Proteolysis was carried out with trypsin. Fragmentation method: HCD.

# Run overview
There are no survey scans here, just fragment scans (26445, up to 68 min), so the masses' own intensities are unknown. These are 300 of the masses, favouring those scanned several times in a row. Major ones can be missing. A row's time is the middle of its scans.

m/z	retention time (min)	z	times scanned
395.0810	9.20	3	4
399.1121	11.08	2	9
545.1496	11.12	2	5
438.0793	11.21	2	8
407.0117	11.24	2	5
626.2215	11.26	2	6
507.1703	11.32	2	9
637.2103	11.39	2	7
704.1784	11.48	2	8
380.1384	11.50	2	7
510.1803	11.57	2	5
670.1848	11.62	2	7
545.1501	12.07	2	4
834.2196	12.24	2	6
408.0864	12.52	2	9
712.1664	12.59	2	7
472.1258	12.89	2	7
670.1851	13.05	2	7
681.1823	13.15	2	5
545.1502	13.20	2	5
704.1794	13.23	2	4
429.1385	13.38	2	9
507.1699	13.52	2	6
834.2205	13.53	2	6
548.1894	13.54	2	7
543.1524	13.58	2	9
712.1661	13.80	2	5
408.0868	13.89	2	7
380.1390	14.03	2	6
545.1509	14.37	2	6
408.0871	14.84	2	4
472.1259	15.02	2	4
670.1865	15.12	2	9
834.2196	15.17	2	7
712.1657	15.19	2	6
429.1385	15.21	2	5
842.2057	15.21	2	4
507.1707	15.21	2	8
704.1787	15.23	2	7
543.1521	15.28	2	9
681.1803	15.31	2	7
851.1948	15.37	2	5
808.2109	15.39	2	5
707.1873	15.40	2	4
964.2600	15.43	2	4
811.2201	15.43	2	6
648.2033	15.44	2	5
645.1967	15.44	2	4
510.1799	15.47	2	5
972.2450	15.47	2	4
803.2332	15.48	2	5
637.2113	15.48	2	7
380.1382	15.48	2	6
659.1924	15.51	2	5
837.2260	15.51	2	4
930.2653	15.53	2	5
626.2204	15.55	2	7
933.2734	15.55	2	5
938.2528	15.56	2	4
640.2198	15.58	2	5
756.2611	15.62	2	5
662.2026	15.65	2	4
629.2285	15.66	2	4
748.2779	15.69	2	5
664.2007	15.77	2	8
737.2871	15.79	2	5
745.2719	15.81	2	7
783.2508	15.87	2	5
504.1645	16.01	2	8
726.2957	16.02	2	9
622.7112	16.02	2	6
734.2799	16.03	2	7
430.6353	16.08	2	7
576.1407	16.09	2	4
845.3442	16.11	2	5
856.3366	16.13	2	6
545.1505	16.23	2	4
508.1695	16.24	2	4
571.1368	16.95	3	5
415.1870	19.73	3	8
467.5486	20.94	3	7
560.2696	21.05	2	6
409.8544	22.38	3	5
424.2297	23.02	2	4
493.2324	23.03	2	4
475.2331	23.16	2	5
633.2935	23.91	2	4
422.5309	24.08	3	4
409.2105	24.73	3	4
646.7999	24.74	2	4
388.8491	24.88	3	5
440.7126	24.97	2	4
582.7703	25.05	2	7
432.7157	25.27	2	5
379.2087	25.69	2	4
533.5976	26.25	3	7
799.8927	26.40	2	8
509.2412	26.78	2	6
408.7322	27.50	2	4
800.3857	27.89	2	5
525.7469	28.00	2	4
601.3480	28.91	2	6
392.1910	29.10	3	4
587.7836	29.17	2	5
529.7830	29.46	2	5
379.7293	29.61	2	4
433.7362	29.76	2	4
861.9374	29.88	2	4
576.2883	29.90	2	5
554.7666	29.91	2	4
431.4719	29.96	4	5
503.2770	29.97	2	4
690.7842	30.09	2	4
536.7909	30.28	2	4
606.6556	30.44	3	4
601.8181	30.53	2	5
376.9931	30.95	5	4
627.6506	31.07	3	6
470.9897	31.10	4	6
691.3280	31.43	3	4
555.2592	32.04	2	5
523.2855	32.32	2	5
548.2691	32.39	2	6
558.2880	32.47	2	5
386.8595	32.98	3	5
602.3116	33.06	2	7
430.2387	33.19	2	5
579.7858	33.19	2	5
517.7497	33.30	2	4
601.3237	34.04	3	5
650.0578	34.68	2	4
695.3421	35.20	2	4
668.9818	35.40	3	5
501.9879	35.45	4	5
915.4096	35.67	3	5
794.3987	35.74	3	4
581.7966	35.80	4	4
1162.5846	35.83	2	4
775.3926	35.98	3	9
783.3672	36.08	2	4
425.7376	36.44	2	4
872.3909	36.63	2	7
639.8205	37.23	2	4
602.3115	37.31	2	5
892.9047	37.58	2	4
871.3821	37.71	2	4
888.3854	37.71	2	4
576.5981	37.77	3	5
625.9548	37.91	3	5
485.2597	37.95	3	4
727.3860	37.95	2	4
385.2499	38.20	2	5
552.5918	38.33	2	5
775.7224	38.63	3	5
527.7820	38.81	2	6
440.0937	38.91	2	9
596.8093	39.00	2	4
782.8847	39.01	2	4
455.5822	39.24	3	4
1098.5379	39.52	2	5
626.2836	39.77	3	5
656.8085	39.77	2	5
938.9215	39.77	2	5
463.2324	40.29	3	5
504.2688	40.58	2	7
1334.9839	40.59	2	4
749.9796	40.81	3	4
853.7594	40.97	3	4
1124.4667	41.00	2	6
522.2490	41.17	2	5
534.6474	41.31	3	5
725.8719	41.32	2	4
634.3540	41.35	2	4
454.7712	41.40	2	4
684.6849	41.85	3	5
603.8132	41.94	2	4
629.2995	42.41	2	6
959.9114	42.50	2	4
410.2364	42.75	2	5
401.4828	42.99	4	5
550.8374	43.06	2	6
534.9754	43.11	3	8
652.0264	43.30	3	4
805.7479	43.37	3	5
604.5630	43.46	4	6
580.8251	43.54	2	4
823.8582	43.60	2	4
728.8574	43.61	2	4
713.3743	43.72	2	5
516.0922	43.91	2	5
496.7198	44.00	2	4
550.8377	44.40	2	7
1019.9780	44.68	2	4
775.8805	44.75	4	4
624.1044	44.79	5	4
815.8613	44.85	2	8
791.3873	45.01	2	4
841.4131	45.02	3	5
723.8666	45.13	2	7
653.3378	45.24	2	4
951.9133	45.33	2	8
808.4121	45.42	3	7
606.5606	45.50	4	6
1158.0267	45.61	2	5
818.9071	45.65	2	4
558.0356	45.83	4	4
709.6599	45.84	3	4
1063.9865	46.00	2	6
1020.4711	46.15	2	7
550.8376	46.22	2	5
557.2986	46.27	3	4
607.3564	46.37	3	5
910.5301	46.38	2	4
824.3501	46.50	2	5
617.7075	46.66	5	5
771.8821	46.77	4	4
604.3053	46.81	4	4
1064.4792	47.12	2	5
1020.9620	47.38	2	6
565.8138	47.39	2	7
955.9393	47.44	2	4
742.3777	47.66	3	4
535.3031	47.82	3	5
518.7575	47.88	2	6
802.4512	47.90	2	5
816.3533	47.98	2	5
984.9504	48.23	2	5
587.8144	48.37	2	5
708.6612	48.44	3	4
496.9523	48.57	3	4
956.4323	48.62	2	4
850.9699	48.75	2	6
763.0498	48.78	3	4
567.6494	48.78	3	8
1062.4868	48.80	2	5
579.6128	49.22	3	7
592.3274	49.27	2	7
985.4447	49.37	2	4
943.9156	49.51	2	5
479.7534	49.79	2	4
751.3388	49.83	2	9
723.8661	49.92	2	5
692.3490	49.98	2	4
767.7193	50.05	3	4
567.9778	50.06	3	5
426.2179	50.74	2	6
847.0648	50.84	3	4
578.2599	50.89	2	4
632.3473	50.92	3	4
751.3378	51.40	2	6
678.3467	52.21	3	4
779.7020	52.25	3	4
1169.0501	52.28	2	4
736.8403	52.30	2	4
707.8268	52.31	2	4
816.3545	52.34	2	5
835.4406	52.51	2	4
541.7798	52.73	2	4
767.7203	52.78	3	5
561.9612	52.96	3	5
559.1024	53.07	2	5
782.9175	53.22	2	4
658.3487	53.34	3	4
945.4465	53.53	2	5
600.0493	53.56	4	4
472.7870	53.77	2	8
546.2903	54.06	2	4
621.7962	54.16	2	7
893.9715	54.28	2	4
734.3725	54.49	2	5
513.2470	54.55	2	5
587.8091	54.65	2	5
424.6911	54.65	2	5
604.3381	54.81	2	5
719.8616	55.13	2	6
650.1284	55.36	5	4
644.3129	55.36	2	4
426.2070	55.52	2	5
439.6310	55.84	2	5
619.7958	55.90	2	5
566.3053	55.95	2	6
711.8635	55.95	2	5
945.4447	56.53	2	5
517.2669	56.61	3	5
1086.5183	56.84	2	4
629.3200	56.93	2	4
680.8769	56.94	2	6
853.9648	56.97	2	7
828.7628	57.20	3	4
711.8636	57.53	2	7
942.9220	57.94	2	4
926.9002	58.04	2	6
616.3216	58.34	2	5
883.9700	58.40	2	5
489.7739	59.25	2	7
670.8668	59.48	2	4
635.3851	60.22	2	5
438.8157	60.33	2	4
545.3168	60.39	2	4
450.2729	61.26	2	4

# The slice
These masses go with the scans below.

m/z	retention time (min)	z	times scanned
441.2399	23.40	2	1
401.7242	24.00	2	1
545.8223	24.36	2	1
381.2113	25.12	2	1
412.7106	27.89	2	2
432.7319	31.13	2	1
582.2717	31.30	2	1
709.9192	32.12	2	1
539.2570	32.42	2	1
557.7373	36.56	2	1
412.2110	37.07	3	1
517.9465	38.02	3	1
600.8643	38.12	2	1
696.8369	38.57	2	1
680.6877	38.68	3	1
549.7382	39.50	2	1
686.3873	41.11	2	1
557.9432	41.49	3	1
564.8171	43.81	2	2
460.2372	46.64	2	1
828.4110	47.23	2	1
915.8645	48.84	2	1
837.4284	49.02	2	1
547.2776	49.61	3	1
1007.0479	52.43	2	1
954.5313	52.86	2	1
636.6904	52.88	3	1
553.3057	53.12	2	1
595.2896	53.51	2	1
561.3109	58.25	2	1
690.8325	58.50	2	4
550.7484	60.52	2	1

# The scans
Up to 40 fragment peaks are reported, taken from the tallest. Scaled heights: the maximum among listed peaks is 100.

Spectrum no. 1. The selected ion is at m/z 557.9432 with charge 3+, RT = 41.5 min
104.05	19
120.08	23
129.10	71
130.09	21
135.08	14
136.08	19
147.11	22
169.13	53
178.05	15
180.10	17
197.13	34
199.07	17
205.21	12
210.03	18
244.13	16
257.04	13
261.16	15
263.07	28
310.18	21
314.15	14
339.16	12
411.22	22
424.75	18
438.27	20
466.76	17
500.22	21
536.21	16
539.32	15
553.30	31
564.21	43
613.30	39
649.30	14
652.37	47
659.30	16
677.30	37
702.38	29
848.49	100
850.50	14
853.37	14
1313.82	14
Candidate peptides:
* M[Oxidation]DGPFIM[Oxidation]PVVDKYK [firm, 99%]
Matched peaks: imm M at 104.05, imm F at 120.08, y1-H2O at 129.10, y1-NH3 at 130.09, imm Y at 136.08, y1 at 147.11, internal PV-CO at 169.13, internal PV at 197.13, b2-CH4SO at 199.07, internal DK at 244.13, b2 at 263.07, y2 at 310.18, internal PVVD at 411.22, y7++ at 424.75, y3 at 438.27, b5-CH4SO at 500.22, internal PVVDK at 539.32, y4 at 553.30, b5 at 564.21, b6-CH4SO at 613.30, a6 at 649.30, y5 at 652.37, b6 at 677.30, internal PVVDKY at 702.38, y7 at 848.49

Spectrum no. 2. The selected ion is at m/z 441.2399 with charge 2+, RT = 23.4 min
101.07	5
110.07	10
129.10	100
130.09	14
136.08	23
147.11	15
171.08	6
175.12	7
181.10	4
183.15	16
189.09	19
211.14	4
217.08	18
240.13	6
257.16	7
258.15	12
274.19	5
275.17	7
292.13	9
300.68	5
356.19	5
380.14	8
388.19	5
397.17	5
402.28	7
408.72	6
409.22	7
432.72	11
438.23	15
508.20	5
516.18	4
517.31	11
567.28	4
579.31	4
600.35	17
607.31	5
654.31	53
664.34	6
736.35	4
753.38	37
Candidate peptides:
* KVSEYQK [firm, 99%]
Matched peaks: imm Q at 101.07, y1-H2O at 129.10, y1-NH3 at 130.09, imm Y at 136.08, y1 at 147.11, internal SE-CO at 189.09, b2-NH3 at 211.14, internal SE at 217.08, y2-H2O at 257.16, y2-NH3 at 258.15, y2 at 275.17, internal YQ at 292.13, internal SEY at 380.14, prec-NH3++ at 432.72, y3 at 438.23, internal SEYQ at 508.20, y4 at 567.28, y5 at 654.31, y6-NH3 at 736.35, y6 at 753.38

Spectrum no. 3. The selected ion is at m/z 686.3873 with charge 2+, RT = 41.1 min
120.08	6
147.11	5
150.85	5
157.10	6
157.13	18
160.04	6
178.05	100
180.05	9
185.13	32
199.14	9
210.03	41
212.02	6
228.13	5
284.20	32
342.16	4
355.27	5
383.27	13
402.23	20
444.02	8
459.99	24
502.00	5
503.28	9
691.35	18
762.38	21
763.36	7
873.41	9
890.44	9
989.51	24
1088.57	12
Candidate peptides:
* AIVVVQAGMTPSAK [firm, 99%]
Matched peaks: y1 at 147.11, a2 at 157.13, b2 at 185.13, internal VV at 199.14, internal VQ at 228.13, b3 at 284.20, a4 at 355.27, b4 at 383.27, y4 at 402.23, y5 at 503.28, y7 at 691.35, y8 at 762.38, y9-NH3 at 873.41, y9 at 890.44, y10 at 989.51, y11 at 1088.57

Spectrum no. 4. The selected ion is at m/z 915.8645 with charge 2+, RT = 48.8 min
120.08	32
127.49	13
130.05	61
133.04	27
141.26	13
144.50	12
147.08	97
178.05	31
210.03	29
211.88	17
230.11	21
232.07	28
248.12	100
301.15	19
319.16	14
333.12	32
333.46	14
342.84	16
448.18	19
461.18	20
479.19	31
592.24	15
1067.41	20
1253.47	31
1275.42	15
Candidate peptides:
* DGFGASGSC[Carbamidomethyl]EVDAVC[Carbamidomethyl]ATQ [good, 90%]
Matched peaks: imm F at 120.08, y1-NH3 at 130.05, imm C(cam) at 133.04, y1 at 147.08, y2-H2O at 230.11, internal C[Carbamidomethyl]A at 232.07, y2 at 248.12, y3-H2O at 301.15, y3 at 319.16, internal C[Carbamidomethyl]AT at 333.12, b5 at 448.18, y4-H2O at 461.18, y4 at 479.19, b7 at 592.24, b11 at 1067.41, b13 at 1253.47

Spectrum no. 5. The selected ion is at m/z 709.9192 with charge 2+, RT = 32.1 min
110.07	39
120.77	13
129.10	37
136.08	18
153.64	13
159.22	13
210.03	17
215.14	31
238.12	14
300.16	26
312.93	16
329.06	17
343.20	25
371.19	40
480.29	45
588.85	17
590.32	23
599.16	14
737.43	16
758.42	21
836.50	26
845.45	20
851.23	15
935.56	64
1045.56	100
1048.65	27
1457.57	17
Candidate peptides:
* LEGAIVVEKPHVK [firm, 99%]
Matched peaks: imm H at 110.07, y1-H2O at 129.10, a2 at 215.14, b3 at 300.16, a4 at 343.20, b4 at 371.19, y4 at 480.29, y11++ at 588.85, y6 at 737.43, y7 at 836.50, y8 at 935.56, y9 at 1048.65

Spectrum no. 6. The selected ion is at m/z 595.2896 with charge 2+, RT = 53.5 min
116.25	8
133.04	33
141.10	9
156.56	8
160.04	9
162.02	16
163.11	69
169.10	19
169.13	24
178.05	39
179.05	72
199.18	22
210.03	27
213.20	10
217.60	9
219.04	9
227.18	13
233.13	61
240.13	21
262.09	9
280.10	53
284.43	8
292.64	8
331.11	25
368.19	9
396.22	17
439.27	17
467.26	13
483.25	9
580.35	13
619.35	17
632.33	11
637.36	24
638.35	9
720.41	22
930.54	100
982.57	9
Candidate peptides:
* APAAGVLGLC[Carbamidomethyl]TC[Carbamidomethyl] [firm, 99%]
Matched peaks: imm C(cam) at 133.04, a2 at 141.10, b2 at 169.10, y1 at 179.05, b3 at 240.13, y2-H2O at 262.09, y2 at 280.10, b5 at 368.19, internal PAAGV at 396.22, a6 at 439.27, b6 at 467.26, b7 at 580.35, b8-H2O at 619.35, b8 at 637.36

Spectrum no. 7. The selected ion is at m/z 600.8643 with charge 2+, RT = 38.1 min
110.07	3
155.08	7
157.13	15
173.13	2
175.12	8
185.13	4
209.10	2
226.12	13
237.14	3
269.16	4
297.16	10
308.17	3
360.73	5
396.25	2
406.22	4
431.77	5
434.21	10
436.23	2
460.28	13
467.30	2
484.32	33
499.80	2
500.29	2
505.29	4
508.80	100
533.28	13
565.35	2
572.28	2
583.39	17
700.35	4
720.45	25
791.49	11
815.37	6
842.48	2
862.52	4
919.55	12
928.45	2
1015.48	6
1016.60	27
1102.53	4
Candidate peptides:
* ALPGAAHVPLVR [firm, 99%]
Matched peaks: imm H at 110.07, internal PG at 155.08, a2 at 157.13, y1 at 175.12, b2 at 185.13, internal AH at 209.10, internal PGA at 226.12, internal HV at 237.14, internal PGAA at 297.16, internal AHV at 308.17, y6++ at 360.73, y7++ at 396.25, y8++ at 431.77, internal PGAAH at 434.21, y9++ at 460.28, y4-NH3 at 467.30, y4 at 484.32, y10-NH3++ at 500.29, y10++ at 508.80, internal PGAAHV at 533.28, y11++ at 565.35, y5 at 583.39, y6 at 720.45, y7 at 791.49, y8 at 862.52, y9 at 919.55, y10 at 1016.60
Probable co-eluting peptide: VSSLDQYAYR [z=2] - y4 at 572.28, y5 at 700.35, y6 at 815.37, y7 at 928.45, y8 at 1015.48

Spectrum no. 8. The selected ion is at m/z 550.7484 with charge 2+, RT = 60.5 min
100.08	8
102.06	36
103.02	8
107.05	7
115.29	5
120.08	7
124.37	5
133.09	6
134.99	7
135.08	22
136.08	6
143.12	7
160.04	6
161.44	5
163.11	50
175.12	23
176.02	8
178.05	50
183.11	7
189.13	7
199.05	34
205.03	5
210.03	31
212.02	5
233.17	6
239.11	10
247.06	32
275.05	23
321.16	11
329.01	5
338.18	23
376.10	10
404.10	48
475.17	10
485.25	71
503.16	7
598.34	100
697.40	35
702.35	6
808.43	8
Candidate peptides:
* C[Pyro-carbamidomethyl]MEVLFYR [fair, 75%]
* anything else [speculative, 25%]
Matched peaks: imm E at 102.06, imm F at 120.08, imm Y at 136.08, y1 at 175.12, a2 at 247.06, b2 at 275.05, y2-NH3 at 321.16, y2 at 338.18, a3 at 376.10, b3 at 404.10, a4 at 475.17, y3 at 485.25, b4 at 503.16, y4 at 598.34, y5 at 697.40, y6-H2O at 808.43

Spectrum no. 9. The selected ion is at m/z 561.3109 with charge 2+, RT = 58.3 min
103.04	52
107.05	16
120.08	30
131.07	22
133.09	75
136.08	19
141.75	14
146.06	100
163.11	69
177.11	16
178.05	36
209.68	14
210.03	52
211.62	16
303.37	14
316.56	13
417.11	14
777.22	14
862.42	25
Candidate peptides: none found

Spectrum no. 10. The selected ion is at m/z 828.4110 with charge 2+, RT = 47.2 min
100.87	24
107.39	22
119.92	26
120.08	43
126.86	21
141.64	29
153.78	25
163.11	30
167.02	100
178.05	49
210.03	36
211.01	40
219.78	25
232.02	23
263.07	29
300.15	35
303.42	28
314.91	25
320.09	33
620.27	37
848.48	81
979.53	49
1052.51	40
Candidate peptides:
* M[Oxidation]DGPFIMPVVDKYK [good, 90%]
Matched peaks: imm F at 120.08, b2 at 263.07, b3 at 320.09, y7 at 848.48, y8 at 979.53

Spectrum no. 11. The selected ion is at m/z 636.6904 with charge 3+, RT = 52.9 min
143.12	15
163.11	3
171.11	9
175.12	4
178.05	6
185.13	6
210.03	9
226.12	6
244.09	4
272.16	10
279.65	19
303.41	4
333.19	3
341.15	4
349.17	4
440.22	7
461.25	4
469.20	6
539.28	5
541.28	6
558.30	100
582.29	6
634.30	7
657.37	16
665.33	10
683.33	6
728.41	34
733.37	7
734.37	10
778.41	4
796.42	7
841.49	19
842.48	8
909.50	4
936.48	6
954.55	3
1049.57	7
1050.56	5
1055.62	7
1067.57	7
Candidate peptides:
* GLTPQDQLTIIAVPQASR [firm, 99%]
Matched peaks: a2 at 143.12, b2 at 171.11, y1 at 175.12, internal IA at 185.13, internal PQ at 226.12, internal QD at 244.09, b3 at 272.16, y5++ at 279.65, y3 at 333.19, internal PQD at 341.15, y4 at 461.25, internal PQDQ at 469.20, y5-NH3 at 541.28, y5 at 558.30, internal PQDQL at 582.29, y6 at 657.37, internal PQDQLT at 683.33, y7 at 728.41, y8 at 841.49, b9-H2O at 936.48, b10-H2O at 1049.57, b10-NH3 at 1050.56, y10 at 1055.62, b10 at 1067.57

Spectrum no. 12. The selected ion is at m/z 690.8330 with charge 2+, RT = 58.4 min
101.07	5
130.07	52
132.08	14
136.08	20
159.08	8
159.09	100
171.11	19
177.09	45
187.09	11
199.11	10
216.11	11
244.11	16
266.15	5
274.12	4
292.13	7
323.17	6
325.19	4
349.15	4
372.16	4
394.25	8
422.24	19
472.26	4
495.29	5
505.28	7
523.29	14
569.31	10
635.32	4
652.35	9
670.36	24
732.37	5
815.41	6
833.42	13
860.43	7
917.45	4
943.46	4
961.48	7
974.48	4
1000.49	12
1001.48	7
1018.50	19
Candidate peptides:
* TPPAGVFYQGWSA [firm, 99%]
Matched peaks: imm Q at 101.07, imm Y at 136.08, y2-H2O at 159.08, imm W at 159.09, a2 at 171.11, y2 at 177.09, b2 at 199.11, internal GW-CO at 216.11, internal GW at 244.11, internal PPA at 266.15, internal WS at 274.12, internal YQ at 292.13, internal PPAG at 323.17, internal PAGV at 325.19, internal YQG at 349.15, internal QGW at 372.16, internal PPAGV at 422.24, internal PAGVF at 472.26, a6 at 495.29, b6-H2O at 505.28, b6 at 523.29, internal PPAGVF at 569.31, internal PAGVFY at 635.32, b7-H2O at 652.35, b7 at 670.36, b8-H2O at 815.41, b8 at 833.42, b9-H2O at 943.46, b9 at 961.48, b10-H2O at 1000.49, b10-NH3 at 1001.48, b10 at 1018.50

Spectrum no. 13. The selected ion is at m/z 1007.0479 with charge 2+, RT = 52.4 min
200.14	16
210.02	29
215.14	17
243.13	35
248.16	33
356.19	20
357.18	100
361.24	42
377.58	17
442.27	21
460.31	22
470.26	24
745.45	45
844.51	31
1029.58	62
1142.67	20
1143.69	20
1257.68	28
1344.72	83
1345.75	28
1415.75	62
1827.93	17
Candidate peptides:
* LENLQASDLGQVGEVVITK [firm, 99%]
Matched peaks: a2 at 215.14, b2 at 243.13, y2 at 248.16, internal NLQ at 356.19, b3 at 357.18, y3 at 361.24, a4 at 442.27, y4 at 460.31, b4 at 470.26, y7 at 745.45, y8 at 844.51, y10 at 1029.58, y11 at 1142.67, y13 at 1344.72, y14 at 1415.75

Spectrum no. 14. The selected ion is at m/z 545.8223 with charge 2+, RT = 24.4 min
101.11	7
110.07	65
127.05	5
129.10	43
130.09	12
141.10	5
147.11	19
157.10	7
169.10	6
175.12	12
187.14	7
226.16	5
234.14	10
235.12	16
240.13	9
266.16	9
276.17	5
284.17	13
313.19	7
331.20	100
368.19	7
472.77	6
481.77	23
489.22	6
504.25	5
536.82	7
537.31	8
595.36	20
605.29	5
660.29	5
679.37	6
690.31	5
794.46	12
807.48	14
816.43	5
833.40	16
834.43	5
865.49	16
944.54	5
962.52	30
Candidate peptides:
* KPAAQPTLHK [firm, 99%]
Matched peaks: a1 at 101.11, imm H at 110.07, y1-H2O at 129.10, y1-NH3 at 130.09, internal PA-CO at 141.10, y1 at 147.11, internal PA at 169.10, b2 at 226.16, b5-NH3++ at 240.13, y2-H2O at 266.16, y2 at 284.17, internal PAAQ at 368.19, b9++ at 472.77, y9++ at 481.77, prec-H2O++ at 536.82, prec-NH3++ at 537.31, y5 at 595.36, y7 at 794.46, b8 at 807.48, y8 at 865.49, b9 at 944.54

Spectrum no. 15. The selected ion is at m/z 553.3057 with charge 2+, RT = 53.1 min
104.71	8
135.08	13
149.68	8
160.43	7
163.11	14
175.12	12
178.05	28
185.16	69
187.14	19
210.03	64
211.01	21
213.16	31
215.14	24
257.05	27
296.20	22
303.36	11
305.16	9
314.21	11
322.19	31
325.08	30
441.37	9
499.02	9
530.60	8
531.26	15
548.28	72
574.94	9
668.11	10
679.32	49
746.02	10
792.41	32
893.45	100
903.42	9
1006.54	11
Candidate peptides:
* VLTLMPEFR [firm, 99%]
Matched peaks: y1 at 175.12, a2 at 185.16, internal LT-CO at 187.14, b2 at 213.16, internal LT at 215.14, b3-H2O at 296.20, y2-NH3 at 305.16, b3 at 314.21, y2 at 322.19, y4-NH3 at 531.26, y4 at 548.28, y5 at 679.32, y6 at 792.41, y7 at 893.45, y8 at 1006.54

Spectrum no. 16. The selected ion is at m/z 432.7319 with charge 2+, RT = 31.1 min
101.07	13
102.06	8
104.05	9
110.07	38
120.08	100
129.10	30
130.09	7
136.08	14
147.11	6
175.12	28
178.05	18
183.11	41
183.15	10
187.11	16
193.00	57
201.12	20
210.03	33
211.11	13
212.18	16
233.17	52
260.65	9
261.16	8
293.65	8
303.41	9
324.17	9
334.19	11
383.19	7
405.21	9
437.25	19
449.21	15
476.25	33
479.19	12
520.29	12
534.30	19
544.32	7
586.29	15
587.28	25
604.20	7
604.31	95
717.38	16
Candidate peptides:
* FLQATER [good, 90%]
Matched peaks: imm Q at 101.07, imm E at 102.06, imm F at 120.08, y1 at 175.12, a2 at 233.17, b2 at 261.16, y5-H2O++ at 293.65, y3 at 405.21, y4 at 476.25, y5-H2O at 586.29, y5-NH3 at 587.28, y5 at 604.31, y6 at 717.38

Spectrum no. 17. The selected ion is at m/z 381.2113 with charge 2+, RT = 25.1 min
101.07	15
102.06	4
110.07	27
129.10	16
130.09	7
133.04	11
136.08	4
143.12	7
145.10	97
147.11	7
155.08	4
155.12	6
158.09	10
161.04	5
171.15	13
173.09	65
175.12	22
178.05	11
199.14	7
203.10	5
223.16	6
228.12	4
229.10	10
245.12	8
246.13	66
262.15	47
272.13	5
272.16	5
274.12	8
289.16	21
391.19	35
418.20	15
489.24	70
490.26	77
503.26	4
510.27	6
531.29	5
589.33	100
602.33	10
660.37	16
Candidate peptides:
* TAVVESR [firm, 99%]
Matched peaks: imm E at 102.06, a2 at 145.10, b2-H2O at 155.08, y1-NH3 at 158.09, internal VV-CO at 171.15, b2 at 173.09, y1 at 175.12, internal VV at 199.14, y2-NH3 at 245.12, y2 at 262.15, b3 at 272.16, y3 at 391.19, y4 at 490.26, y5 at 589.33, y6 at 660.37

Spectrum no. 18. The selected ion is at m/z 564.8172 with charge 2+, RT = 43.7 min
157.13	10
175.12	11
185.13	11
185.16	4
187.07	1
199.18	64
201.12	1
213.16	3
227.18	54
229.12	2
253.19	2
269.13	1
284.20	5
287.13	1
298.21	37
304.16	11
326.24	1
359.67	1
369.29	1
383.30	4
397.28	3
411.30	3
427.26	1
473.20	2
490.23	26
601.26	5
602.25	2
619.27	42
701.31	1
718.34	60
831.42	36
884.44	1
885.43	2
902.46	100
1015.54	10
Candidate peptides:
* LLALVEGEER [firm, 99%]
Matched peaks: internal LA-CO at 157.13, y1 at 175.12, internal LA at 185.13, internal LV-CO at 185.16, internal EG at 187.07, a2 at 199.18, internal VE-CO at 201.12, internal LV at 213.16, b2 at 227.18, internal VE at 229.12, internal ALV at 284.20, y2-NH3 at 287.13, b3 at 298.21, y2 at 304.16, y6++ at 359.67, a4 at 383.30, internal LALV at 397.28, b4 at 411.30, y4-NH3 at 473.20, y4 at 490.23, y5-H2O at 601.26, y5-NH3 at 602.25, y5 at 619.27, y6-NH3 at 701.31, y6 at 718.34, y7 at 831.42, y8-H2O at 884.44, y8-NH3 at 885.43, y8 at 902.46, y9 at 1015.54

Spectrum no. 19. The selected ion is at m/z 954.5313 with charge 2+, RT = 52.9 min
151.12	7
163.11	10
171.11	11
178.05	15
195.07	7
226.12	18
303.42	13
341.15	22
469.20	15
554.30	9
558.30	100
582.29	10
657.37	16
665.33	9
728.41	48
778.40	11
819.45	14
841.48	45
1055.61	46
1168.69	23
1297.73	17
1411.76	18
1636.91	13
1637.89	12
Same neutral mass as scan 11, at another charge and at about the same time. The peaks in common include scan 11's b2, y5, y6, y7, y8 and y10.
Candidate peptides:
* GLTPQDQLTIIAVPQASR [firm, 99%]
Matched peaks: b2 at 171.11, internal PQ at 226.12, internal PQD at 341.15, internal PQDQ at 469.20, y5 at 558.30, internal PQDQL at 582.29, y6 at 657.37, y7 at 728.41, y8 at 841.48, y10 at 1055.61, y11 at 1168.69, y13 at 1411.76, y15 at 1636.91

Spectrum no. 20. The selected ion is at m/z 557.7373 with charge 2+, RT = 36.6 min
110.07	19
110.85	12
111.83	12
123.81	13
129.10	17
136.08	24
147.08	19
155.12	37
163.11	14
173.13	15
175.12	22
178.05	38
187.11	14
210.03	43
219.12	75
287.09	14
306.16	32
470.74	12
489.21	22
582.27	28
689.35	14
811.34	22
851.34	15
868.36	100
Candidate peptides:
* M[Oxidation]VGNDFEMR [firm, 99%]
Matched peaks: y1 at 175.12, a2 at 219.12, y2 at 306.16, y4 at 582.27, y6 at 811.34, y7 at 868.36

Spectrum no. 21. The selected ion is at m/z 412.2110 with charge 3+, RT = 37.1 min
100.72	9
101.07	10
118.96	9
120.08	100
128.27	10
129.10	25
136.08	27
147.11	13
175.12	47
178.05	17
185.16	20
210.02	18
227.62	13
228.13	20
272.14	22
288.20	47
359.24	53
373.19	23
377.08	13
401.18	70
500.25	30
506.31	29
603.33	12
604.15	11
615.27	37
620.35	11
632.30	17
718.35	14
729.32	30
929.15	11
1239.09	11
Candidate peptides:
* RDEVDNFALR [firm, 99%]
Matched peaks: imm F at 120.08, y1 at 175.12, b2 at 272.14, y2 at 288.20, y3 at 359.24, a3 at 373.19, b3 at 401.18, b4 at 500.25, y4 at 506.31, y5-NH3 at 603.33, b5 at 615.27, y5 at 620.35, y6-NH3 at 718.35, b6 at 729.32

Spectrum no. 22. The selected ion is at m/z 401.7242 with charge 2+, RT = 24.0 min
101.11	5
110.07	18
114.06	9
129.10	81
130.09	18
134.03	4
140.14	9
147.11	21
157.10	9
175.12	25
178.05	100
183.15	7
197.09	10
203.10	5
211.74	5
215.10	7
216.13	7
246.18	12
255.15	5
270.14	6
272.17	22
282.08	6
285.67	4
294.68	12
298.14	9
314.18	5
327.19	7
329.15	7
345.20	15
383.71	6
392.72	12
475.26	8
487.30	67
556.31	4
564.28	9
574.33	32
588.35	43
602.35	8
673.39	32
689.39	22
Candidate peptides:
* [Acetyl]-ATTSKPR [fair, 80%]
* anything else [speculative, 20%]
Matched peaks: imm K at 101.11, b1 at 114.06, y1 at 175.12, b2-H2O at 197.09, b2 at 215.10, y2-NH3 at 255.15, y2 at 272.17, y5-H2O++ at 285.67, y5++ at 294.68, b3-H2O at 298.14, y6++ at 345.20, prec-H2O++ at 392.72, y4 at 487.30, y5 at 588.35, y6 at 689.39

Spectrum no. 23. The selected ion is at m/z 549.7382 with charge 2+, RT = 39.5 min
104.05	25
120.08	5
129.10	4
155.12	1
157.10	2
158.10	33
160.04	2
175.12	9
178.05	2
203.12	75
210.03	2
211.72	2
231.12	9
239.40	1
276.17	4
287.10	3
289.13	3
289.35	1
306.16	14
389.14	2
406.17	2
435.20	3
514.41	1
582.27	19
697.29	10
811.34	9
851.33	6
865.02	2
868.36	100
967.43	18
Relative to scan 20, the neutral mass is about 16.00 Da lighter. Shared peaks include scan 20's y1, y2, y4, y6 and y7.
Candidate peptides:
* MVGNDFEMR [firm, 99%]
Matched peaks: imm M at 104.05, imm F at 120.08, internal VG-CO at 129.10, internal VG at 157.10, y1 at 175.12, a2 at 203.12, b2 at 231.12, internal GND at 287.10, y2-NH3 at 289.13, y2 at 306.16, y6++ at 406.17, y3 at 435.20, y4 at 582.27, y5 at 697.29, y6 at 811.34, y7-NH3 at 851.33, y7 at 868.36, y8 at 967.43

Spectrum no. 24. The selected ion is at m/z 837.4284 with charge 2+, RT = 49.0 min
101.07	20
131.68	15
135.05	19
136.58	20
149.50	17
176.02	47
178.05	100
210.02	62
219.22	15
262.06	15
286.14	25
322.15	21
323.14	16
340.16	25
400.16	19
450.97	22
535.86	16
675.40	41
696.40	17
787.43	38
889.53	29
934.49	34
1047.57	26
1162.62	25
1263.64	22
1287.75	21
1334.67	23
Candidate peptides:
* NPQATDLFGQADAVVK [good, 90%]
Matched peaks: imm Q at 101.07, b3-H2O at 322.15, b3-NH3 at 323.14, b3 at 340.16, y8 at 787.43, y9 at 934.49, y10 at 1047.57, y11 at 1162.62, y12 at 1263.64, y13 at 1334.67

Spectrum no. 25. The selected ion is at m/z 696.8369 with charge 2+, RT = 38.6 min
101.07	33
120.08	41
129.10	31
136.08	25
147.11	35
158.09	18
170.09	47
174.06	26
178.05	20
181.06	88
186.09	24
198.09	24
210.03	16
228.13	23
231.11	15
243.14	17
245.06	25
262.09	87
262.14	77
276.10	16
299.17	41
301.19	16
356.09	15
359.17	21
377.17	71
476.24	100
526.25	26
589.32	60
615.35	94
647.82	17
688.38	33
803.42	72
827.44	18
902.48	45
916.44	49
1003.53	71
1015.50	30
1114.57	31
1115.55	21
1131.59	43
Candidate peptides:
* NM[Oxidation]QTVDVIVDDK [firm, 99%]
Matched peaks: imm Q at 101.07, y1-H2O at 129.10, y1 at 147.11, b2-CH4SO at 198.09, b2-NH3 at 245.06, b2 at 262.09, y2 at 262.14, internal M[Oxidation]Q at 276.10, y3 at 377.17, y4 at 476.24, y5 at 589.32, y6 at 688.38, y7 at 803.42, y8 at 902.48, y9 at 1003.53, y10-NH3 at 1114.57, y10 at 1131.59

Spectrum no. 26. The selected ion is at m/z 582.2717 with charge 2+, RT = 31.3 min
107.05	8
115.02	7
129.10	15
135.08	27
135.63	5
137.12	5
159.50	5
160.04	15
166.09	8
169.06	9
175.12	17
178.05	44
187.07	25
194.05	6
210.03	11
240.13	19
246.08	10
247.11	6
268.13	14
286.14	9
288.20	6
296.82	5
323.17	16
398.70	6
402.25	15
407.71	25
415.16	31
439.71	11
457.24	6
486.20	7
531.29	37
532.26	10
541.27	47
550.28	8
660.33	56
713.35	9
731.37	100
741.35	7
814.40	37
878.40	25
Candidate peptides:
* EGVM[Oxidation]AEENLR [firm, 99%]
Matched peaks: b2-H2O at 169.06, y1 at 175.12, b2 at 187.07, internal VM[Oxidation] at 247.11, b3-H2O at 268.13, b3 at 286.14, y2 at 288.20, y3 at 402.25, y7-CH4SO++ at 407.71, b4-H2O at 415.16, y7++ at 439.71, b5-H2O at 486.20, y4 at 531.29, prec-CH4SO++ at 550.28, y5 at 660.33, y6 at 731.37, y7-CH4SO at 814.40, y7 at 878.40

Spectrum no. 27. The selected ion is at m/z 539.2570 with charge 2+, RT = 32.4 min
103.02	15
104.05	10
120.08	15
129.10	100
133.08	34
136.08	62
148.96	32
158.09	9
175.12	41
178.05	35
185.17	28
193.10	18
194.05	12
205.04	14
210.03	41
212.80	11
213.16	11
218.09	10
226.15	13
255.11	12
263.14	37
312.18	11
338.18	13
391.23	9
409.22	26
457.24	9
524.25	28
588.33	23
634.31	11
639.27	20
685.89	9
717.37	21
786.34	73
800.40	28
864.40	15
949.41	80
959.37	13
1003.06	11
Candidate peptides:
* KYFDDAYR [good, 90%]
Matched peaks: imm F at 120.08, imm Y at 136.08, y1-NH3 at 158.09, y1 at 175.12, y2 at 338.18, y3 at 409.22, y4 at 524.25, y5 at 639.27, y6 at 786.34, y7 at 949.41

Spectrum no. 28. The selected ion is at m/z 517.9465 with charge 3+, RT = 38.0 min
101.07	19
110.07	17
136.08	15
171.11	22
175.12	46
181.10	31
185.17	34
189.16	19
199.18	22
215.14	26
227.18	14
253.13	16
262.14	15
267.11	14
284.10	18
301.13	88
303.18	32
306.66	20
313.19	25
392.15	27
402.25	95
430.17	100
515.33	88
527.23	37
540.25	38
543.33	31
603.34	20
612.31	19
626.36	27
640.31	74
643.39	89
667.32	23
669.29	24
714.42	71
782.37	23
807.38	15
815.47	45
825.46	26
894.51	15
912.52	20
Candidate peptides:
* YHEPIPTAQLVQR [firm, 99%]
Matched peaks: imm Q at 101.07, imm H at 110.07, imm Y at 136.08, y1 at 175.12, internal HE at 267.11, b2 at 301.13, y2 at 303.18, y3 at 402.25, b3 at 430.17, y4 at 515.33, b4 at 527.23, a5 at 612.31, y11++ at 626.36, b5 at 640.31, y5 at 643.39, y6 at 714.42, y7 at 815.47, y8-H2O at 894.51, y8 at 912.52

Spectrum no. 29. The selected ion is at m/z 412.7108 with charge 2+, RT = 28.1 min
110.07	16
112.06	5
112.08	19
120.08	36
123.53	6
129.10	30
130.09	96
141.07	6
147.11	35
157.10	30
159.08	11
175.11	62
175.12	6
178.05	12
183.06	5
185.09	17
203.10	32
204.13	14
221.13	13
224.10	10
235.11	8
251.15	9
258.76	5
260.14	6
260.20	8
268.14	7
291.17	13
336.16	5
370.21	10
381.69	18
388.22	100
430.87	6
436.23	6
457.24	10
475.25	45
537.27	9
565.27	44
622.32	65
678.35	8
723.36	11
Candidate peptides:
* TTFSPSGK [firm, 99%]
Matched peaks: imm F at 120.08, y1-H2O at 129.10, y1-NH3 at 130.09, y1 at 147.11, a2 at 175.11, b2-H2O at 185.09, b2 at 203.10, y2 at 204.13, internal FS at 235.11, y3 at 291.17, y4-H2O at 370.21, y4 at 388.22, y5-H2O at 457.24, y5 at 475.25, y6 at 622.32, y7 at 723.36

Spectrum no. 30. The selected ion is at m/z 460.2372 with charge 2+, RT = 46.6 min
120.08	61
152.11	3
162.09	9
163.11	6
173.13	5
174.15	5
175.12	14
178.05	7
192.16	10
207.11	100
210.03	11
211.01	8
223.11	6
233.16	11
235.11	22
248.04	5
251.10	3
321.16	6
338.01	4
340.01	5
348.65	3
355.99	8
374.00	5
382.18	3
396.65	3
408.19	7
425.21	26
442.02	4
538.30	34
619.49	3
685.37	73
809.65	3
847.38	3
Candidate peptides:
* SFFISYR [good, 90%]
Matched peaks: imm F at 120.08, y1 at 175.12, a2 at 207.11, internal SY-CO at 223.11, b2 at 235.11, internal SY at 251.10, y2-NH3 at 321.16, b3 at 382.18, y3-NH3 at 408.19, y3 at 425.21, y4 at 538.30, y5 at 685.37

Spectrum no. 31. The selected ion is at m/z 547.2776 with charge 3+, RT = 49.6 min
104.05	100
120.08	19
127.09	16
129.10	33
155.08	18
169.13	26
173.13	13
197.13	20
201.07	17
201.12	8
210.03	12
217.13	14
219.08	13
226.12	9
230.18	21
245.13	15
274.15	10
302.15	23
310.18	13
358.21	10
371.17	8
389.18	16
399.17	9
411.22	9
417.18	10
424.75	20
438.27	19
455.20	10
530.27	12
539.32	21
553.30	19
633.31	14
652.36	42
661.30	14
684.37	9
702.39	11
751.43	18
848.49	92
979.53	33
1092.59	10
Compared with scan 1, the neutral mass is about 32.00 Da lighter. Shared peaks include scan 1's y2, y3, y4, y5, y7 and y7++.
Candidate peptides:
* MDGPFIMPVVDKYK [firm, 99%]
Matched peaks: imm M at 104.05, imm F at 120.08, internal GP-CO at 127.09, y1-H2O at 129.10, internal GP at 155.08, internal PV-CO at 169.13, internal PV at 197.13, internal PF-CO at 217.13, a2 at 219.08, internal PF at 245.13, internal GPF at 302.15, y2 at 310.18, internal PFI at 358.21, internal PVVD at 411.22, internal DGPF at 417.18, y7++ at 424.75, y3 at 438.27, internal PVVDK at 539.32, y4 at 553.30, y5 at 652.36, b6 at 661.30, internal PVVDKY at 702.39, y6 at 751.43, y7 at 848.49, y8 at 979.53, y9 at 1092.59

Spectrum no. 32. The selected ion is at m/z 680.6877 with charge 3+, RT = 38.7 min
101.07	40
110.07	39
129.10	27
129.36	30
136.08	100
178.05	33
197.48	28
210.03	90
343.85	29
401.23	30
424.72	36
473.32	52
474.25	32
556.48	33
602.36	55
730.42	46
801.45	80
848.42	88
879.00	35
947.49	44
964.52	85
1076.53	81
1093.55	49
Candidate peptides:
* SPDGHLLQVEYAQEAVRK [good, 90%]
Matched peaks: imm Q at 101.07, imm H at 110.07, y1-H2O at 129.10, imm Y at 136.08, y7++ at 401.23, b8++ at 424.72, y4 at 473.32, b9++ at 474.25, y5 at 602.36, y6 at 730.42, y7 at 801.45, b8 at 848.42, b9 at 947.49, y8 at 964.52, b10 at 1076.53, y9 at 1093.55

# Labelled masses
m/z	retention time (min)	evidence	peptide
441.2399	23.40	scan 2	KVSEYQK
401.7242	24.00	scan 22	[Acetyl]-ATTSKPR (uncertain)
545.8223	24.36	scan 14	KPAAQPTLHK
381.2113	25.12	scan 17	TAVVESR
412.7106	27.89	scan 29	TTFSPSGK
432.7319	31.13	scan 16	FLQATER
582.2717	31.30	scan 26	EGVM[Oxidation]AEENLR
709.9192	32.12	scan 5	LEGAIVVEKPHVK
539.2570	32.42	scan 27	KYFDDAYR
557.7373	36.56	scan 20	M[Oxidation]VGNDFEMR
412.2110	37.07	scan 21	RDEVDNFALR
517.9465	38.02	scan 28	YHEPIPTAQLVQR
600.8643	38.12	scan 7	ALPGAAHVPLVR
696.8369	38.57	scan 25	NM[Oxidation]QTVDVIVDDK
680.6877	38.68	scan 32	SPDGHLLQVEYAQEAVRK
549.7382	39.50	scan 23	MVGNDFEMR
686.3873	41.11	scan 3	AIVVVQAGMTPSAK
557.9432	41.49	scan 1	M[Oxidation]DGPFIM[Oxidation]PVVDKYK
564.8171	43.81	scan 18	LLALVEGEER
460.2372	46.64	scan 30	SFFISYR
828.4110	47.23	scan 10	M[Oxidation]DGPFIMPVVDKYK
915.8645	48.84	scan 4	DGFGASGSC[Carbamidomethyl]EVDAVC[Carbamidomethyl]ATQ
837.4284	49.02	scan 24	NPQATDLFGQADAVVK
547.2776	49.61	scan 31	MDGPFIMPVVDKYK
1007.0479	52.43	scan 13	LENLQASDLGQVGEVVITK
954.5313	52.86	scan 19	GLTPQDQLTIIAVPQASR
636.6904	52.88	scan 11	GLTPQDQLTIIAVPQASR
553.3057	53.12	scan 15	VLTLMPEFR
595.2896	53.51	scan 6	APAAGVLGLC[Carbamidomethyl]TC[Carbamidomethyl]
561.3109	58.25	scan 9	unknown
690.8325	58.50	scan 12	TPPAGVFYQGWSA
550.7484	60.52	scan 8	C[Pyro-carbamidomethyl]MEVLFYR (uncertain)